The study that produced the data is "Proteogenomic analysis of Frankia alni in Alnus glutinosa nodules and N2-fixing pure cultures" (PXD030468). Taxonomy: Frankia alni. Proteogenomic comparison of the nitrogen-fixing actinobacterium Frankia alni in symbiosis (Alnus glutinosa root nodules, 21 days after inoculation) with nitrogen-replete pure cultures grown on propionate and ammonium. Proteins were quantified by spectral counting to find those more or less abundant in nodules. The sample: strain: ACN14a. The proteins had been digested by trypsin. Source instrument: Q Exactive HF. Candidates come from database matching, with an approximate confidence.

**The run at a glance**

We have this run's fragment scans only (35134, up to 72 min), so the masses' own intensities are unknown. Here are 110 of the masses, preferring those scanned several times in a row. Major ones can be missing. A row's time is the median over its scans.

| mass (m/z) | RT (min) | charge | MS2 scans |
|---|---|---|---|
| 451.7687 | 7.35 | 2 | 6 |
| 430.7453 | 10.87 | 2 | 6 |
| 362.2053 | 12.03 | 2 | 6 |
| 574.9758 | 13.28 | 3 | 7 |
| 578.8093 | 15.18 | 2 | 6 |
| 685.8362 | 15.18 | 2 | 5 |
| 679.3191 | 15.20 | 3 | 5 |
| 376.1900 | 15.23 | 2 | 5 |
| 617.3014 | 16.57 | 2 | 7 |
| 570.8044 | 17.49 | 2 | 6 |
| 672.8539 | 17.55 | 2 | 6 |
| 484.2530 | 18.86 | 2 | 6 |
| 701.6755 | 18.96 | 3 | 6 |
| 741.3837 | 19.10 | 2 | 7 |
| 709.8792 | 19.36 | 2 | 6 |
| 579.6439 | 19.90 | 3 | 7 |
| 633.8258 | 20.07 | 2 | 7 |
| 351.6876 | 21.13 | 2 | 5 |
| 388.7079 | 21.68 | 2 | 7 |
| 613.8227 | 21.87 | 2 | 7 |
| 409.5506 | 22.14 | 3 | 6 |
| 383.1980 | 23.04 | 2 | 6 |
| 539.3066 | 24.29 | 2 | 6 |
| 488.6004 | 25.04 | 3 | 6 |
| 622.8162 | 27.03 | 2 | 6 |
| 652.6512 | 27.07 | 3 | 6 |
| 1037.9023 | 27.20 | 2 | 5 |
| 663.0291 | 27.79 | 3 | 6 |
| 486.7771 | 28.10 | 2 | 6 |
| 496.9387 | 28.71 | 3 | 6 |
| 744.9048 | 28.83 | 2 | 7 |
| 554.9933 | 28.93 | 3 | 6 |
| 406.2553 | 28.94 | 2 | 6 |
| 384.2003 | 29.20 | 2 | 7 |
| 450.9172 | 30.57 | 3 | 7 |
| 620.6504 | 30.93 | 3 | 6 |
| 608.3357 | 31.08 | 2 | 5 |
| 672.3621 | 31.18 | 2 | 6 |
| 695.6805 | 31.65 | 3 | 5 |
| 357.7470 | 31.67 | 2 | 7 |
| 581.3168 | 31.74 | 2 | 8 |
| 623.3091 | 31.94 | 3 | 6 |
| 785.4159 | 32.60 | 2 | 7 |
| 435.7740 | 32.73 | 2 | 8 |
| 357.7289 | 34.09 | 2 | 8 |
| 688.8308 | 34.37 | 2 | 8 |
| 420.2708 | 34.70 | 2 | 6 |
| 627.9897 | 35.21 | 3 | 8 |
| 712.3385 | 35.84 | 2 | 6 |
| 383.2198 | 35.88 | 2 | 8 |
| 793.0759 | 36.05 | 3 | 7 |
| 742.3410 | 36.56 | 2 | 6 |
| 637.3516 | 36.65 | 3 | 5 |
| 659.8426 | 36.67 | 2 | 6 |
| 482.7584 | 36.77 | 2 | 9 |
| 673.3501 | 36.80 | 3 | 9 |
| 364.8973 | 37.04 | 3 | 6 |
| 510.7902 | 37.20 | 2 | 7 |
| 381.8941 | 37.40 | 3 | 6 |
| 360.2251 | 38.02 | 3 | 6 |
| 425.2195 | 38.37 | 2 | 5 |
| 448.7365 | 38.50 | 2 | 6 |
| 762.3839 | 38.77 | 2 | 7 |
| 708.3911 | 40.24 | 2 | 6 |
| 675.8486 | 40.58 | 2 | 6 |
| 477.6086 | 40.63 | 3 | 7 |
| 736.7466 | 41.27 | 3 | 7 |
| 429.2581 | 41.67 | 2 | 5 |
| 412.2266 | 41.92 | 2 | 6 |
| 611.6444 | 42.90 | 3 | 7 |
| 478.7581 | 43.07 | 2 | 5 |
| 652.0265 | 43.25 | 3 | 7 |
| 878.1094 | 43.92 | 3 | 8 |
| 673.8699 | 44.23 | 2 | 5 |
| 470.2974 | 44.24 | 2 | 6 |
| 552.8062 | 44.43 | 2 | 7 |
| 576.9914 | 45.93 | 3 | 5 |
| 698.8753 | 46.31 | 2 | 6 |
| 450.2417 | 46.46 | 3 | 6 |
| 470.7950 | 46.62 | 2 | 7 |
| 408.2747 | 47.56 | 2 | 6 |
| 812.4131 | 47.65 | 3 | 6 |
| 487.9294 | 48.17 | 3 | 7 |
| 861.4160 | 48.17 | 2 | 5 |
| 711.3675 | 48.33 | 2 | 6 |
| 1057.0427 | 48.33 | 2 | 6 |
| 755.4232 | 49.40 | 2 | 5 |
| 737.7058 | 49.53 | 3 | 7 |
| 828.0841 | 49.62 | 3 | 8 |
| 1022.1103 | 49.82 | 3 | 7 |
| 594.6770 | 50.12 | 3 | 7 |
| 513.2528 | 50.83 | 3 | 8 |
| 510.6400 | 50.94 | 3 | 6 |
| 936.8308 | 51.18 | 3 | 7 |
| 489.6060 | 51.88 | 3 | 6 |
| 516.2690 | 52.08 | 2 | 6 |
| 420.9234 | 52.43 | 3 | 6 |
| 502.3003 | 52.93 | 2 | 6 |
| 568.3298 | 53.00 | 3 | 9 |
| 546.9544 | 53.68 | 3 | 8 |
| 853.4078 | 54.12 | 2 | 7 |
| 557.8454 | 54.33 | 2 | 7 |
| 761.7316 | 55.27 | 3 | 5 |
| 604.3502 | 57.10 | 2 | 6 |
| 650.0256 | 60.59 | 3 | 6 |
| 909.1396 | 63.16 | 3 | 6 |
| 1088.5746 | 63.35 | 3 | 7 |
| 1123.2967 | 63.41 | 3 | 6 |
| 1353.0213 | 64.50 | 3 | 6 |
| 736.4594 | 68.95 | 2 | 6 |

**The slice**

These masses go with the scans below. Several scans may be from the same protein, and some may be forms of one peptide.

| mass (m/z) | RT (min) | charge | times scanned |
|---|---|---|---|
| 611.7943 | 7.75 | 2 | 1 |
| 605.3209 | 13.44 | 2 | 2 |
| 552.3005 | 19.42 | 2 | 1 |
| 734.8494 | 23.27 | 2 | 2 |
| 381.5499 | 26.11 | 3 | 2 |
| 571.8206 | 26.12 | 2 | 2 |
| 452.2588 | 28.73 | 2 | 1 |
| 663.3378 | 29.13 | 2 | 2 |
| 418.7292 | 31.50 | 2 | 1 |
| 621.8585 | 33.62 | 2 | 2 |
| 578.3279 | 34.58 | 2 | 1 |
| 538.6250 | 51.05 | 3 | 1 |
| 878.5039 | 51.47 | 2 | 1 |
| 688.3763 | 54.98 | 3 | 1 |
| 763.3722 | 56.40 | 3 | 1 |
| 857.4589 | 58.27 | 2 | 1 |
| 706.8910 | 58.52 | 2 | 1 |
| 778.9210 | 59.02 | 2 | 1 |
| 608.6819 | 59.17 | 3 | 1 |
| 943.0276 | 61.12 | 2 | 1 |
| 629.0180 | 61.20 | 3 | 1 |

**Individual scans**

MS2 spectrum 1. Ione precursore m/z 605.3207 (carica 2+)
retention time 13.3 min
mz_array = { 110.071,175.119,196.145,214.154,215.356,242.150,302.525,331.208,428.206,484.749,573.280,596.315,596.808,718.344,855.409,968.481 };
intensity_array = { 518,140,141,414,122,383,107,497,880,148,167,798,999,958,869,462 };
Matches:
  QIIHGQSDVGR (prob. 99%)
Source protein: Probable adenylyltransferase/sulfurtransferase MoeZ (moeB, Q0RD00)
Ions assigned:
H immonium: 110.071
y1: 175.119
a2: 214.154
b2: 242.150
y3: 331.208
y8++: 428.206
y9++: 484.749
prec-H2O++: 596.315
prec-NH3++: 596.808
y7: 718.344
y8: 855.409
y9: 968.481

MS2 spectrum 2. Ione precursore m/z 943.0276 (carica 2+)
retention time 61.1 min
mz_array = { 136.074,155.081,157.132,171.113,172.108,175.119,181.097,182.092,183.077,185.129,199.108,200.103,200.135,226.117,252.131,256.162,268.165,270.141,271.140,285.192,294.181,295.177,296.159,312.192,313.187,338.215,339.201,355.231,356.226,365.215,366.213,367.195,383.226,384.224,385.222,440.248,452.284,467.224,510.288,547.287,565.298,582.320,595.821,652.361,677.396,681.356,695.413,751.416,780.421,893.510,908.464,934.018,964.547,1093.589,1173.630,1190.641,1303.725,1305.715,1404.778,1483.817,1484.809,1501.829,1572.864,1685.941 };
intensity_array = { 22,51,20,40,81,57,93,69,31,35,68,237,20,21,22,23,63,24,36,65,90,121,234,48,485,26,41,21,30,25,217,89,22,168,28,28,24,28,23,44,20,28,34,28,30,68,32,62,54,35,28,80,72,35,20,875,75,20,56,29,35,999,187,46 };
Matches:
  QALAPTLPEALVTLYER (prob. 99%)
Source protein: Uncharacterized protein (FRAAL2220, Q0RNL7)
Ions assigned:
Y immonium: 136.074
AL-CO internal: 157.132
PT-CO internal: 171.113
a2: 172.108
y1: 175.119
PT-H2O internal: 181.097
b2-H2O: 182.092
b2-NH3: 183.077
AL internal: 185.129
PT internal: 199.108
b2: 200.103
a3: 285.192
PTL-H2O internal: 294.181
b3-H2O: 295.177
b3-NH3: 296.159
PTL internal: 312.192
b3: 313.187
b4-H2O: 366.213
b4-NH3: 367.195
LAPT internal: 383.226
b4: 384.224
y3: 467.224
PEALV internal: 510.288
b6-NH3: 565.298
b6: 582.320
y10++: 595.821
y11++: 652.361
b7-H2O: 677.396
y5: 681.356
b7: 695.413
y13++: 751.416
y6: 780.421
y7: 893.510
prec-H2O++: 934.018
y8: 964.547
y9: 1093.589
y10: 1190.641
y11: 1303.725
y12: 1404.778
y13-H2O: 1483.817
y13-NH3: 1484.809
y13: 1501.829
y14: 1572.864
y15: 1685.941

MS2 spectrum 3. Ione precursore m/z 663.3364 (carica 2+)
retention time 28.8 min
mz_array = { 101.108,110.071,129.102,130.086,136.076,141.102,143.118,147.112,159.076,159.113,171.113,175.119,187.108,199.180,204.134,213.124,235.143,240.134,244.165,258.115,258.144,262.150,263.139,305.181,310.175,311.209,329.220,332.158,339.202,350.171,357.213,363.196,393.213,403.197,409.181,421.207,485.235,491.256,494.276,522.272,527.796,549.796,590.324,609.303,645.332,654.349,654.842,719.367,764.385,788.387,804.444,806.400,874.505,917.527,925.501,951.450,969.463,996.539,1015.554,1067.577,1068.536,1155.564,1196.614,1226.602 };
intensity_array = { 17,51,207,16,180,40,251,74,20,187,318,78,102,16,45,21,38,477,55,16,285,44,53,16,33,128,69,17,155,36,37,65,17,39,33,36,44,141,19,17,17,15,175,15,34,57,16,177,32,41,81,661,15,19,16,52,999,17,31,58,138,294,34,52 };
Matches: no peptide assigned

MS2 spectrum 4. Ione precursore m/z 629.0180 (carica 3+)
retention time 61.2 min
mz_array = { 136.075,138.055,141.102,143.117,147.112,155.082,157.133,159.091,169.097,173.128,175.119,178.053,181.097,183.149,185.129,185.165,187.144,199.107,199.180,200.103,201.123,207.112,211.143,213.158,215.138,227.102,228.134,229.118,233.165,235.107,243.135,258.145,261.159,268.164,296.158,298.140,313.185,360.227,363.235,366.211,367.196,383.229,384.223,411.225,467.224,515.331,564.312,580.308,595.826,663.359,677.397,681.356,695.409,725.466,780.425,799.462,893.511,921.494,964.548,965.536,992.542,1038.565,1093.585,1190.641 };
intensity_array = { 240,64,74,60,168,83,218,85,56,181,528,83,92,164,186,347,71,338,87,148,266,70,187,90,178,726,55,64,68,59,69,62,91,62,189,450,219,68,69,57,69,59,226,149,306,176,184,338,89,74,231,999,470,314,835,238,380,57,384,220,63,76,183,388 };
The same neutral mass as scan 2, in a different charge state and at about the same time. Recurring here: scan 2's y3, y5, y6, y7, y8, y9, y10 and y10++.
Matches:
  QALAPTLPEALVTLYER (prob. 99%)
Source protein: Uncharacterized protein (FRAAL2220, Q0RNL7)
Ions assigned:
Y immonium: 136.075
AP-CO internal: 141.102
AL-CO internal: 157.133
AP internal: 169.097
VT-CO internal: 173.128
y1: 175.119
PT-H2O internal: 181.097
LP-CO internal: 183.149
AL internal: 185.129
LV-CO internal: 185.165
TL-CO internal: 187.144
PT internal: 199.107
b2: 200.103
VT internal: 201.123
LP internal: 211.143
LV internal: 213.158
TL internal: 215.138
PE internal: 227.102
b3-NH3: 296.158
PEA internal: 298.140
b3: 313.185
b4-H2O: 366.211
b4-NH3: 367.196
LAPT internal: 383.229
b4: 384.223
LPEA internal: 411.225
y3: 467.224
b6-H2O: 564.312
y4: 580.308
y10++: 595.826
b7-H2O: 677.397
y5: 681.356
b7: 695.409
y6: 780.425
y7: 893.511
b9: 921.494
y8: 964.548
b10: 992.542
y9: 1093.585
y10: 1190.641

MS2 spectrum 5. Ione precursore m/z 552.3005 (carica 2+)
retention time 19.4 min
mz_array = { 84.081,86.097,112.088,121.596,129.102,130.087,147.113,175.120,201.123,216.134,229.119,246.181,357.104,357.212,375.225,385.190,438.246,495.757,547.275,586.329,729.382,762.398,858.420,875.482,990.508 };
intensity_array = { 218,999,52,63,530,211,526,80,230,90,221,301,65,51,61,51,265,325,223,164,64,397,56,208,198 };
Matches: unidentified

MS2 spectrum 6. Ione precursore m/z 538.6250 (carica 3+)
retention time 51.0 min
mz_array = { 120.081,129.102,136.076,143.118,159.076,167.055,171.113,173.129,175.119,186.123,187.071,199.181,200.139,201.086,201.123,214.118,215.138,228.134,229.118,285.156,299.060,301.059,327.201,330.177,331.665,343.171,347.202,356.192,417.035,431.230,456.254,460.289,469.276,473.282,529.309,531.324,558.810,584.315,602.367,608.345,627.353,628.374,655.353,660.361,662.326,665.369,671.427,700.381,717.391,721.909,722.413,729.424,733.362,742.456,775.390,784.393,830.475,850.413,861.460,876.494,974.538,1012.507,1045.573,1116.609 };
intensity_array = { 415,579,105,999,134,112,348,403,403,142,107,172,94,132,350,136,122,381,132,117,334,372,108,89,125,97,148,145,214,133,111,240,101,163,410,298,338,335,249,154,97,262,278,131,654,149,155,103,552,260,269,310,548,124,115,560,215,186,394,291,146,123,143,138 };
Matches:
  RADLQAEIDAAITAR (prob. 99%)
Source protein: Uncharacterized protein (FRAAL2220, Q0RNL7)
Ions assigned:
y1: 175.119
y3-NH3: 330.177
b3: 343.171
y3: 347.202
b4: 456.254
y4: 460.289
y5: 531.324
b5: 584.315
y6: 602.367
y12-H2O++: 627.353
b6: 655.353
y7: 717.391
b7: 784.393
y8: 830.475
b9: 1012.507

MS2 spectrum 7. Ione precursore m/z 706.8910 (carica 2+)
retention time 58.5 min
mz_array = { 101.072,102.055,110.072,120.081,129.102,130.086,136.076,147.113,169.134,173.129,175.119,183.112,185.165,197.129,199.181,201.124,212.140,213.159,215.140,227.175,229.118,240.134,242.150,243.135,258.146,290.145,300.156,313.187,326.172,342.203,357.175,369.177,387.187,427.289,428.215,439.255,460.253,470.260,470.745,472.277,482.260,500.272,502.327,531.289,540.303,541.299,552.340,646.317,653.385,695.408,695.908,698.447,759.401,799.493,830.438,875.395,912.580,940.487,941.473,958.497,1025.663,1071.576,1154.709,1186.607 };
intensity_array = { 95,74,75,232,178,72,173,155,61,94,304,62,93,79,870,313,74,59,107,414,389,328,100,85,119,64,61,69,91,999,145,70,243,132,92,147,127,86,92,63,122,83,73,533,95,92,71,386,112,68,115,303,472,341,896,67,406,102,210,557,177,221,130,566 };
Matches:
  LLDLQALDAGLDR (prob. 99%)
Source protein: Uncharacterized protein (FRAAL2220, Q0RNL7)
Ions assigned:
Q immonium: 101.072
y1: 175.119
a2: 199.181
LD-CO internal: 201.124
b2: 227.175
LD internal: 229.118
LQ internal: 242.150
y2: 290.145
ALD internal: 300.156
LQA internal: 313.187
b3: 342.203
DLQ internal: 357.175
DLQA internal: 428.215
y4: 460.253
LDLQ internal: 470.260
y9-H2O++: 470.745
y5: 531.289
y6: 646.317
y7: 759.401
y8: 830.438
y9-H2O: 940.487
y9-NH3: 941.473
y9: 958.497
y10: 1071.576
y11: 1186.607
Probably co-isolated: GTVEIITPVELIK, charge 2, m/z 706.42; its peaks: y1 147.113, b3 258.146, b4 387.187, b5 500.272, y4 502.327, y6 698.447, y7 799.493, y8 912.580, y9 1025.663, y10 1154.709

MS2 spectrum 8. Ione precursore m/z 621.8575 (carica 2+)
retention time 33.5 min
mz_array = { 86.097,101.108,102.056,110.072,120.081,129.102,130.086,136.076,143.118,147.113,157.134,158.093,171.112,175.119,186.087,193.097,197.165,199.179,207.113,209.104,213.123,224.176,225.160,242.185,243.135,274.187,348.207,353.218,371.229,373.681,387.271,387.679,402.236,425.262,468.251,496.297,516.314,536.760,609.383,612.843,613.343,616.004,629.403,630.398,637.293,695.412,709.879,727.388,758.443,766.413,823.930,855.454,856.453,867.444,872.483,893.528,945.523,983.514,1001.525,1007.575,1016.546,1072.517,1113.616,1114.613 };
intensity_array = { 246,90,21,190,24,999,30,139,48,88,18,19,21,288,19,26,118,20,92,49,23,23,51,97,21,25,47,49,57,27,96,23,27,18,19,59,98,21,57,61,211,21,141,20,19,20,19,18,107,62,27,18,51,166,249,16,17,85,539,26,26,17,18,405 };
Matches:
  KLENEIELVR (prob. 99%)
Source protein: Uncharacterized protein (FRAAL2220, Q0RNL7)
Ions assigned:
L/I immonium: 86.097
a1: 101.108
E immonium: 102.056
y1-NH3: 158.093
y1: 175.119
b2-H2O: 224.176
b2-NH3: 225.160
b2: 242.185
LE internal: 243.135
y2: 274.187
b3-H2O: 353.218
b3: 371.229
y3: 387.271
y4: 516.314
prec-NH3++: 613.343
y5: 629.403
y6: 758.443
y7-NH3: 855.454
y7: 872.483
y8-H2O: 983.514
y8: 1001.525
y9: 1114.613

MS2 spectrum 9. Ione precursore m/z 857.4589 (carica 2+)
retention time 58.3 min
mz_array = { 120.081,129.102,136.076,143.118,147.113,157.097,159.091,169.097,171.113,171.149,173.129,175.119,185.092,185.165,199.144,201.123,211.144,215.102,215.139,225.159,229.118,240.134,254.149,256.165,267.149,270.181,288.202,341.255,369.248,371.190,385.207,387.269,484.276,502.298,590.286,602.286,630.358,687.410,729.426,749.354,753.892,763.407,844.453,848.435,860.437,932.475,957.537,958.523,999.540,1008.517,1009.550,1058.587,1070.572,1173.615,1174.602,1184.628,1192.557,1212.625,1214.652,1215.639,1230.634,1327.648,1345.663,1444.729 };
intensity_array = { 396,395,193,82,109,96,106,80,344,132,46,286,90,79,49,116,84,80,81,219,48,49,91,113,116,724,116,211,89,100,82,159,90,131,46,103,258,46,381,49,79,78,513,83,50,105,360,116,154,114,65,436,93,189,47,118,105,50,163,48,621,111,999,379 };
Matches:
  IGVVDGDTLDVQDVLR (prob. 99%)
Source protein: Phosphoribosylformylglycinamidine synthase subunit PurL (purL, Q0RB35)
Ions assigned:
GV-CO internal: 129.102
a2: 143.118
GV internal: 157.097
b2: 171.113
VV-CO internal: 171.149
y1: 175.119
VV internal: 199.144
LD-CO internal: 201.123
VD internal: 215.102
TL internal: 215.139
LD internal: 229.118
GVV internal: 256.165
b3: 270.181
y2: 288.202
a4: 341.255
b4: 369.248
GVVD internal: 371.190
y3: 387.269
b5: 484.276
y4: 502.298
y5: 630.358
y6: 729.426
y7: 844.453
y8: 957.537
y9: 1058.587
y10: 1173.615
y11: 1230.634
b13: 1327.648
y12: 1345.663
y13: 1444.729

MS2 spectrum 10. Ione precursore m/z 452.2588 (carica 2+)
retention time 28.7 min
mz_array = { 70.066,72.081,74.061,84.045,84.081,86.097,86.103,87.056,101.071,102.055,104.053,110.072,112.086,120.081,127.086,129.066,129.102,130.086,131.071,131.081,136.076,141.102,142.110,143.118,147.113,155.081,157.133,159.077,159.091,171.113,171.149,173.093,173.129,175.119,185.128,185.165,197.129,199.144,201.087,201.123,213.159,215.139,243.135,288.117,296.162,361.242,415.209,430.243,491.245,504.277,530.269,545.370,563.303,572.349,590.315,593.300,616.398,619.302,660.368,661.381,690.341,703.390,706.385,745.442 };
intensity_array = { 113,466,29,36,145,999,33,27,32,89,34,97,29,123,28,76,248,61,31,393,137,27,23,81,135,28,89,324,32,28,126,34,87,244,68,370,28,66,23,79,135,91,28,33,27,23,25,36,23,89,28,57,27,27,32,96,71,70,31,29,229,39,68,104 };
Matches:
  SAEALATLK (prob. 90%)
Source protein: Probable adenylyltransferase/sulfurtransferase MoeZ (moeB, Q0RD00)
Ions assigned:
T immonium: 74.061
E-H2O immonium: 84.045
K-NH3 immonium: 84.081
L/I immonium: 86.097
E immonium: 102.055
y1-H2O: 129.102
y1-NH3: 130.086
a2: 131.081
y1: 147.113
b2: 159.077
b3: 288.117
y3: 361.242
y5: 545.370
y6: 616.398
y7: 745.442

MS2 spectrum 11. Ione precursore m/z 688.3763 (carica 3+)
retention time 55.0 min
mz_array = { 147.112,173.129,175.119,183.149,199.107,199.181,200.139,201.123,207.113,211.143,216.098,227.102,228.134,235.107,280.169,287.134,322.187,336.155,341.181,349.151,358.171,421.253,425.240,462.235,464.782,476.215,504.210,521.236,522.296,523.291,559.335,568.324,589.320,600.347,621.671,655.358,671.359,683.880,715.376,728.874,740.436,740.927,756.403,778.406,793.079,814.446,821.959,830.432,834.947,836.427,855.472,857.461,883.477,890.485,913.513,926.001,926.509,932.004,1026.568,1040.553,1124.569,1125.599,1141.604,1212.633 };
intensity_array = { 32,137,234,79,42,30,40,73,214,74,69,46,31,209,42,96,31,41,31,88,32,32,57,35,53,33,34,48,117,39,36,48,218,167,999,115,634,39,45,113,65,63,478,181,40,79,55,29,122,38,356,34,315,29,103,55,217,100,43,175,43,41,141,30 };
Matches:
  SLPPLVDPAEGLTVDEVRR (prob. 99%)
Source protein: Probable adenylyltransferase/sulfurtransferase MoeZ (moeB, Q0RD00)
Ions assigned:
a2: 173.129
y1: 175.119
b2: 201.123
y4++: 280.169
PLVD internal: 425.240
PPLVD internal: 522.296
y4: 559.335
y16+++: 589.320
y17+++: 621.671
y12++: 671.359
y13++: 728.874
y6-NH3: 756.403
y14++: 778.406
y15++: 834.947
y16++: 883.477
y17++: 932.004
y9-H2O: 1026.568

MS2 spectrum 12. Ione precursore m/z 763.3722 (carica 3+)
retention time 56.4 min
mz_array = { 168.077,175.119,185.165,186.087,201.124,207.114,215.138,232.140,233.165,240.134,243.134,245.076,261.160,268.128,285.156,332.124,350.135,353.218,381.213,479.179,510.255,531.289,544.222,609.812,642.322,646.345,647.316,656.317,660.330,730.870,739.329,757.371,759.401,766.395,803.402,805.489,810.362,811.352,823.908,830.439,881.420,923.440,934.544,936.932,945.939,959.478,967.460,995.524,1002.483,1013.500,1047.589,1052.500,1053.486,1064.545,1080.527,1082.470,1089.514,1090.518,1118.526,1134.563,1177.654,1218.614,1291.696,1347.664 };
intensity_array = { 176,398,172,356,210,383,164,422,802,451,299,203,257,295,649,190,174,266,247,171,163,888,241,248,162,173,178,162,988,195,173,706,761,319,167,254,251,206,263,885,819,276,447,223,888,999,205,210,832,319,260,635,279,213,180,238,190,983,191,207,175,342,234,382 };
Matches:
  QGVLEDDALEKMEAVEGLEGR (prob. 99%)
Source protein: Uncharacterized protein (FRAAL2220, Q0RNL7)
Ions assigned:
b2-H2O: 168.077
y1: 175.119
b2: 186.087
LE-CO internal: 215.138
y2: 232.140
LE internal: 243.134
ED internal: 245.076
b3-NH3: 268.128
b3: 285.156
b4-NH3: 381.213
b5-NH3: 510.255
y5: 531.289
y11++: 609.812
b12-H2O++: 656.317
y6: 660.330
y13++: 730.870
b7-H2O: 739.329
prec-H2O+++: 757.371
y7: 759.401
y14++: 766.395
b8-H2O: 810.362
b8-NH3: 811.352
y15++: 823.908
y8: 830.439
y16++: 881.420
b9-H2O: 923.440
y17-H2O++: 936.932
y17++: 945.939
y9: 959.478
y18++: 1002.483
y20++: 1080.527
y10: 1090.518
y11: 1218.614
y12: 1347.664

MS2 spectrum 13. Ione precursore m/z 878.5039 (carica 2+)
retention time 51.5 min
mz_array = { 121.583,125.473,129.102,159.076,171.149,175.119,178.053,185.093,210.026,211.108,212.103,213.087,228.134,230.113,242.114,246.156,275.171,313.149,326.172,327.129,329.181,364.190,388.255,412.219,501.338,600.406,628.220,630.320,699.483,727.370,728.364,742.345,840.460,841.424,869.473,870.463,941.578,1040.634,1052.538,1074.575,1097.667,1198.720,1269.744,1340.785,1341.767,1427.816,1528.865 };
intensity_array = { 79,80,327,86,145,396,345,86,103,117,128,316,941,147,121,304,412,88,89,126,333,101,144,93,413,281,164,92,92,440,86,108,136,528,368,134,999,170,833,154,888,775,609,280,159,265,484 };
Matches:
  VQTSAATGVGNAVVLLGAK (prob. 99%)
Source protein: Phosphoribosylformylglycinamidine synthase subunit PurL (purL, Q0RB35)
Ions assigned:
y1-H2O: 129.102
SA internal: 159.076
b2-NH3: 211.108
QT-H2O internal: 212.103
b2: 228.134
QT internal: 230.113
y3: 275.171
b3: 329.181
y4: 388.255
y5: 501.338
y6: 600.406
y10: 941.578
y11: 1040.634
y12: 1097.667
y13: 1198.720
y14: 1269.744
y15: 1340.785
y16: 1427.816
y17: 1528.865

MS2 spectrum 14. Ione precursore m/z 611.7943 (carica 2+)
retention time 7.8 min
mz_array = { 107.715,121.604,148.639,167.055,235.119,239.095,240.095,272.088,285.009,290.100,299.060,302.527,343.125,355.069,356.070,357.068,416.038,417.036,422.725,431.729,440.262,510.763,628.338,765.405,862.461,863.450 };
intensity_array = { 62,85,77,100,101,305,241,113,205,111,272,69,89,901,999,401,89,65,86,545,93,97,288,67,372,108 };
Matches:
  SDSAPHSTPAPR (prob. 99%)
Source protein: Trehalose 6-phosphate phosphatase (otsB, Q0RB68)
Ions assigned:
b3-H2O: 272.088
b3: 290.100
b4-H2O: 343.125
y8-H2O++: 422.725
y8++: 431.729
y4: 440.262
y10++: 510.763
y6: 628.338
y7: 765.405
y8: 862.461

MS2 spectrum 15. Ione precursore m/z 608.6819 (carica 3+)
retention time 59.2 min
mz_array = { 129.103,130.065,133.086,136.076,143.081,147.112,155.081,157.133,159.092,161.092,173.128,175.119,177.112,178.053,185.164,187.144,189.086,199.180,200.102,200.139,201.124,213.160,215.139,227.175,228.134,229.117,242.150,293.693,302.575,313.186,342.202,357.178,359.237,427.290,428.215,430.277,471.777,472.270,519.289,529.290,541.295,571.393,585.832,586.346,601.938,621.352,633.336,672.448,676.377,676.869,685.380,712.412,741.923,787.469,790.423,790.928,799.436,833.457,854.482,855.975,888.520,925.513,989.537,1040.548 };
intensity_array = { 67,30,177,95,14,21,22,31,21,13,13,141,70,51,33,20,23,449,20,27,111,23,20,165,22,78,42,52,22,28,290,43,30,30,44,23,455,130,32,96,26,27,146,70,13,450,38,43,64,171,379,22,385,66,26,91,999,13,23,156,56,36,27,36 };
Against scan 7, this peptide measures about 411.26 Da heavier. The peaks in common include scan 7's b2, b3 and y1.
Matches:
  LLDLQALDAGLDRLAAR (prob. 99%)
Source protein: Uncharacterized protein (FRAAL2220, Q0RNL7)
Ions assigned:
AA internal: 143.081
y1: 175.119
a2: 199.180
QA internal: 200.102
LD-CO internal: 201.124
b2: 227.175
LD internal: 229.117
LQ internal: 242.150
y5++: 293.693
LQA internal: 313.186
b3: 342.202
DLQ internal: 357.178
DLQA internal: 428.215
y4: 430.277
y9++: 471.777
y10++: 529.290
y11++: 585.832
y12++: 621.352
y13-H2O++: 676.377
y13-NH3++: 676.869
y13++: 685.380
y14++: 741.923
y15-NH3++: 790.928
y15++: 799.436
y8-NH3: 854.482
y16++: 855.975
y9-NH3: 925.513
y10-NH3: 1040.548

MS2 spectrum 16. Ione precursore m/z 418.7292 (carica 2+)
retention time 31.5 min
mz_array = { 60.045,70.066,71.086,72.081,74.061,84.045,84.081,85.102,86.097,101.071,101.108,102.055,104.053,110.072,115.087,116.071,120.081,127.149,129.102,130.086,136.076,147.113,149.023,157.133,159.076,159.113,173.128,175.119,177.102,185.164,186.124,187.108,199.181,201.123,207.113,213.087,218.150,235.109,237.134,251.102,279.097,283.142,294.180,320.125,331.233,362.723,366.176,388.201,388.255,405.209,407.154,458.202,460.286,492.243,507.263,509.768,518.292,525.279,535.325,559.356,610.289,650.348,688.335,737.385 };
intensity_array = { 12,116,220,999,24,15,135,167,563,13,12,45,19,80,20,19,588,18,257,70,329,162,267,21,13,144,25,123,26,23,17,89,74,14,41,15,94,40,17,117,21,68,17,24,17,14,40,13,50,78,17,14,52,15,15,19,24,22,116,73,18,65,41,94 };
Matches:
  VSDFGLAK (prob. 99%)
Ions assigned:
S immonium: 60.045
V immonium: 72.081
K-NH3 immonium: 84.081
L/I immonium: 86.097
K immonium: 101.108
F immonium: 120.081
y1-H2O: 129.102
y1-NH3: 130.086
y1: 147.113
a2: 159.113
b2: 187.108
y2-NH3: 201.123
y2: 218.150
DFG internal: 320.125
y3: 331.233
y4: 388.255
SDFG internal: 407.154
y5-NH3: 518.292
y5: 535.325
y6: 650.348
y7: 737.385

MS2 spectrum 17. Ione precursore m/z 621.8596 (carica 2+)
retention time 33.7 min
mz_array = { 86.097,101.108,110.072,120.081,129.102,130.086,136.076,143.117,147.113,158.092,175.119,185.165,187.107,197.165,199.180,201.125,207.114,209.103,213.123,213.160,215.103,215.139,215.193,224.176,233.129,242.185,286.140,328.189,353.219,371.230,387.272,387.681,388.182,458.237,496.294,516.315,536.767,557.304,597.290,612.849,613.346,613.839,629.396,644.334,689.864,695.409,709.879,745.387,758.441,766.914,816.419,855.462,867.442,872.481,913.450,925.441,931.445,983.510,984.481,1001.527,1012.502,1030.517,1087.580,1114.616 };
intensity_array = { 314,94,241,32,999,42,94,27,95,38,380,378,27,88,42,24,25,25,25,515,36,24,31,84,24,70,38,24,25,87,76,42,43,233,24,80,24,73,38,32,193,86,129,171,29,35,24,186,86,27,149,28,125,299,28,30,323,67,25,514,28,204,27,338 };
The same precursor as scan 8 and at about the same time. Recurring here: that scan's y1, y3, y4, y5, y6, y7, y8 and y9.
Matches:
  KLENEIELVR (prob. 90%)
Source protein: Uncharacterized protein (FRAAL2220, Q0RNL7)
Ions assigned:
L/I immonium: 86.097
a1: 101.108
y1-NH3: 158.092
y1: 175.119
b2-H2O: 224.176
b2: 242.185
b3-H2O: 353.219
b3: 371.230
y3: 387.272
y4: 516.315
b5-NH3: 597.290
prec-H2O++: 612.849
prec-NH3++: 613.346
y5: 629.396
y6: 758.441
y7-NH3: 855.462
y7: 872.481
y8-H2O: 983.510
y8: 1001.527
y9: 1114.616

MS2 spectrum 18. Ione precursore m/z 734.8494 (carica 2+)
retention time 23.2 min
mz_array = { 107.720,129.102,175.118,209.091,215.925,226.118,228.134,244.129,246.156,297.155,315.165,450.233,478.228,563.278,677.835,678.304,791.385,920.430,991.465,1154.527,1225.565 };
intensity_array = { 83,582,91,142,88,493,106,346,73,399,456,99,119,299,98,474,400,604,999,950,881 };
Matches:
  DKAYAEIDTESAR (prob. 99%)
Source protein: Uncharacterized protein (FRAAL2220, Q0RNL7)
Ions assigned:
y1: 175.118
b2-H2O: 226.118
b2: 244.129
y2: 246.156
b3-H2O: 297.155
b3: 315.165
a4: 450.233
b4: 478.228
y5: 563.278
b6: 678.304
b7: 791.385
y8: 920.430
y9: 991.465
y10: 1154.527
y11: 1225.565

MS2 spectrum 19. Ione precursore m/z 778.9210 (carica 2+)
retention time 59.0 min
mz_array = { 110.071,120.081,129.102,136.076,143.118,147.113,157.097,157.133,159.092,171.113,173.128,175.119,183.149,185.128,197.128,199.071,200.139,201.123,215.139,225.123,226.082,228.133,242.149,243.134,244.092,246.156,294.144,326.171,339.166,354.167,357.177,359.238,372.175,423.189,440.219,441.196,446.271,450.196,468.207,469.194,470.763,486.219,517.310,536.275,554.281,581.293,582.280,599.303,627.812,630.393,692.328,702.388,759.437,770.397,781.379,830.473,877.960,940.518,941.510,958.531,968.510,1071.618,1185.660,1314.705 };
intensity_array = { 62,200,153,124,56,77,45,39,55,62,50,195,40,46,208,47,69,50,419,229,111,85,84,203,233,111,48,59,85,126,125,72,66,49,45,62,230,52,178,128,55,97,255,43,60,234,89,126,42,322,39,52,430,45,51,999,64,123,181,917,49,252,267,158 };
Matches:
  ELENLQAELASLAR (prob. 99%)
Source protein: Uncharacterized protein (FRAAL2220, Q0RNL7)
Ions assigned:
LA-CO internal: 157.133
SL-CO internal: 173.128
y1: 175.119
LA internal: 185.128
NL-CO internal: 200.139
SL internal: 201.123
a2: 215.139
b2-H2O: 225.123
EN-H2O internal: 226.082
NL internal: 228.133
LQ internal: 242.149
b2: 243.134
EN internal: 244.092
y2: 246.156
LEN-H2O internal: 339.166
b3-H2O: 354.167
LEN internal: 357.177
y3: 359.238
b3: 372.175
y4: 446.271
b4-H2O: 468.207
b4-NH3: 469.194
y9-H2O++: 470.763
b4: 486.219
y5: 517.310
b5-H2O: 581.293
b5-NH3: 582.280
b5: 599.303
y6: 630.393
y7: 759.437
prec-NH3++: 770.397
b7-NH3: 781.379
y8: 830.473
y9-H2O: 940.518
y9-NH3: 941.510
y9: 958.531
y10: 1071.618
y11: 1185.660
y12: 1314.705

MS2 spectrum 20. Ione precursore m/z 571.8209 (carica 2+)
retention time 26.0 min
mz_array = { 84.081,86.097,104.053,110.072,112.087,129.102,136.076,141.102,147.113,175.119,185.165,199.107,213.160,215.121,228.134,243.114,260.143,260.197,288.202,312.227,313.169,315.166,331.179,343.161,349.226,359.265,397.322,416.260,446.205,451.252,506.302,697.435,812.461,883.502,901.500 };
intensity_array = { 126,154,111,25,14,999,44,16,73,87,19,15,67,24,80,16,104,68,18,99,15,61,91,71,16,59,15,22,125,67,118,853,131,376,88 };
Matches:
  MKADPAIQLR (prob. 99%)
Source protein: Uncharacterized protein (FRAAL2220, Q0RNL7)
Ions assigned:
K-NH3 immonium: 84.081
L/I immonium: 86.097
M immonium: 104.053
R-NH3 immonium: 112.087
y1: 175.119
b2-NH3: 243.114
b2: 260.143
y2: 288.202
b3-H2O: 313.169
KAD internal: 315.166
b3: 331.179
y6++: 349.226
y3: 416.260
b4: 446.205
y9++: 506.302
y6: 697.435
y7: 812.461
y8: 883.502

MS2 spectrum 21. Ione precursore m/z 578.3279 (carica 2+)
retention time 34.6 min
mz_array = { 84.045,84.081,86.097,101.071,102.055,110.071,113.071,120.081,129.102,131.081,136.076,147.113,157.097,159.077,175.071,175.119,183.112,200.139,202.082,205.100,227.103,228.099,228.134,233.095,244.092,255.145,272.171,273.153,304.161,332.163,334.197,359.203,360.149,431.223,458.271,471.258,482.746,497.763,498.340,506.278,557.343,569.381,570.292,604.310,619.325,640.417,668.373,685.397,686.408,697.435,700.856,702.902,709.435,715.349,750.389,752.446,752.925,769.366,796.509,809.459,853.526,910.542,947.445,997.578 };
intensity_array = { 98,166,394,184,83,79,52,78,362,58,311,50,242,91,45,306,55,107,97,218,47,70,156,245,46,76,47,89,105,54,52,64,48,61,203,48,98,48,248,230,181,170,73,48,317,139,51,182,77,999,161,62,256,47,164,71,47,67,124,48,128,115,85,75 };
Matches:
  ASSGGVGAAPLLR (prob. 99%)
Source protein: Uncharacterized protein (FRAAL2220, Q0RNL7)
Ions assigned:
L/I immonium: 86.097
a2: 131.081
b2: 159.077
y1: 175.119
SGG internal: 202.082
b3-H2O: 228.099
VGA internal: 228.134
b5: 360.149
y4: 498.340
y5: 569.381
y6: 640.417
y7: 697.435
y8: 796.509
y9: 853.526
y10: 910.542
y11: 997.578

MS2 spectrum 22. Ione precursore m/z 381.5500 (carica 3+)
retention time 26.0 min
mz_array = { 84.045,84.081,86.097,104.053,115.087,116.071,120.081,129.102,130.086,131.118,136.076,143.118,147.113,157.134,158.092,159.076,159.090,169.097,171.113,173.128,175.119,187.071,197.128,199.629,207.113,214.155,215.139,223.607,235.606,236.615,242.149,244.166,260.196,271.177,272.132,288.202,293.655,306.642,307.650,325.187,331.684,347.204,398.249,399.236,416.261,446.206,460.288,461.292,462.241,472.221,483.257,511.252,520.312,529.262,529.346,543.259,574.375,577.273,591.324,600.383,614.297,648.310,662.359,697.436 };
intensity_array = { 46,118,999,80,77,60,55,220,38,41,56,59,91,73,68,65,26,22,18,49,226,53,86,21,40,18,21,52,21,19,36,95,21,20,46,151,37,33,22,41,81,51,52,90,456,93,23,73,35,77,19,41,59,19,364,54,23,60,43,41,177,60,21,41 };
Same neutral mass as scan 20, in a different charge state and at about the same time. Recurring here: scan 20's b4, y1, y2, y3 and y6.
Matches:
  MKADPAIQLR (prob. 98%)
Source protein: Uncharacterized protein (FRAAL2220, Q0RNL7)
Ions assigned:
Q-NH3 immonium: 84.045
K-NH3 immonium: 84.081
L/I immonium: 86.097
M immonium: 104.053
y1-NH3: 158.092
AD-CO internal: 159.076
PA internal: 169.097
y1: 175.119
AD internal: 187.071
IQ-CO internal: 214.155
b4++: 223.607
IQ internal: 242.149
y2-NH3: 271.177
b5++: 272.132
y2: 288.202
b6++: 307.650
y3-H2O: 398.249
y3-NH3: 399.236
y3: 416.261
b4: 446.206
y4: 529.346
b5: 543.259
y5: 600.383
b6: 614.297
y6: 697.436

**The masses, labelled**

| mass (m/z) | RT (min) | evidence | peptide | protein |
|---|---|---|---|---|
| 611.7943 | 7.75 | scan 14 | SDSAPHSTPAPR | otsB |
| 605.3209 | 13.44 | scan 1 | QIIHGQSDVGR | moeB |
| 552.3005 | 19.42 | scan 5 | unlabelled | - |
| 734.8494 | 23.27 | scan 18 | DKAYAEIDTESAR | Uncharacterized protein (Q0RNL7) |
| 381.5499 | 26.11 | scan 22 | MKADPAIQLR | Uncharacterized protein (Q0RNL7) |
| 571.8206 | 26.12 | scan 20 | MKADPAIQLR | Uncharacterized protein (Q0RNL7) |
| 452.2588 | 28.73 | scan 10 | SAEALATLK | moeB |
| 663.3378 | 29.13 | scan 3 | unlabelled | - |
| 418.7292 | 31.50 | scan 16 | VSDFGLAK | - |
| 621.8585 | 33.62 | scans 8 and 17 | KLENEIELVR | Uncharacterized protein (Q0RNL7) |
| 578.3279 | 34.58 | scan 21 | ASSGGVGAAPLLR | Uncharacterized protein (Q0RNL7) |
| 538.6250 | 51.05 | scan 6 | RADLQAEIDAAITAR | Uncharacterized protein (Q0RNL7) |
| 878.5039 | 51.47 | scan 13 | VQTSAATGVGNAVVLLGAK | purL |
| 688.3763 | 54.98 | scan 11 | SLPPLVDPAEGLTVDEVRR | moeB |
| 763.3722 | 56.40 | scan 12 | QGVLEDDALEKMEAVEGLEGR | Uncharacterized protein (Q0RNL7) |
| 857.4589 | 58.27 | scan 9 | IGVVDGDTLDVQDVLR | purL |
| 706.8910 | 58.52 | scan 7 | LLDLQALDAGLDR | Uncharacterized protein (Q0RNL7) |
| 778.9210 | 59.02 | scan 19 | ELENLQAELASLAR | Uncharacterized protein (Q0RNL7) |
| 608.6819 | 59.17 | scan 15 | LLDLQALDAGLDRLAAR | Uncharacterized protein (Q0RNL7) |
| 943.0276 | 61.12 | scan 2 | QALAPTLPEALVTLYER | Uncharacterized protein (Q0RNL7) |
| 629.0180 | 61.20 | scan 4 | QALAPTLPEALVTLYER | Uncharacterized protein (Q0RNL7) |

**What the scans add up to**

- Scans 1, 10 and 11: 3 peptides of Probable adenylyltransferase/sulfurtransferase MoeZ (moeB, Q0RD00). These scans cover residues 2-20, 83-93 and 354-362 of its 390 residues.
- Scans 2, 4, 6, 7, 8, 12, 15, 17, 18, 19, 20, 21 and 22: 10 peptides of Uncharacterized protein (FRAAL2220, Q0RNL7). These scans cover residues 1-27, 67-76, 96-109, 111-131, 139-166, 172-188 and 191-203 of its 247 residues.
- Scans 9 and 13: 2 peptides of Phosphoribosylformylglycinamidine synthase subunit PurL (purL, Q0RB35). These scans cover residues 238-256 and 758-773 of its 795 residues.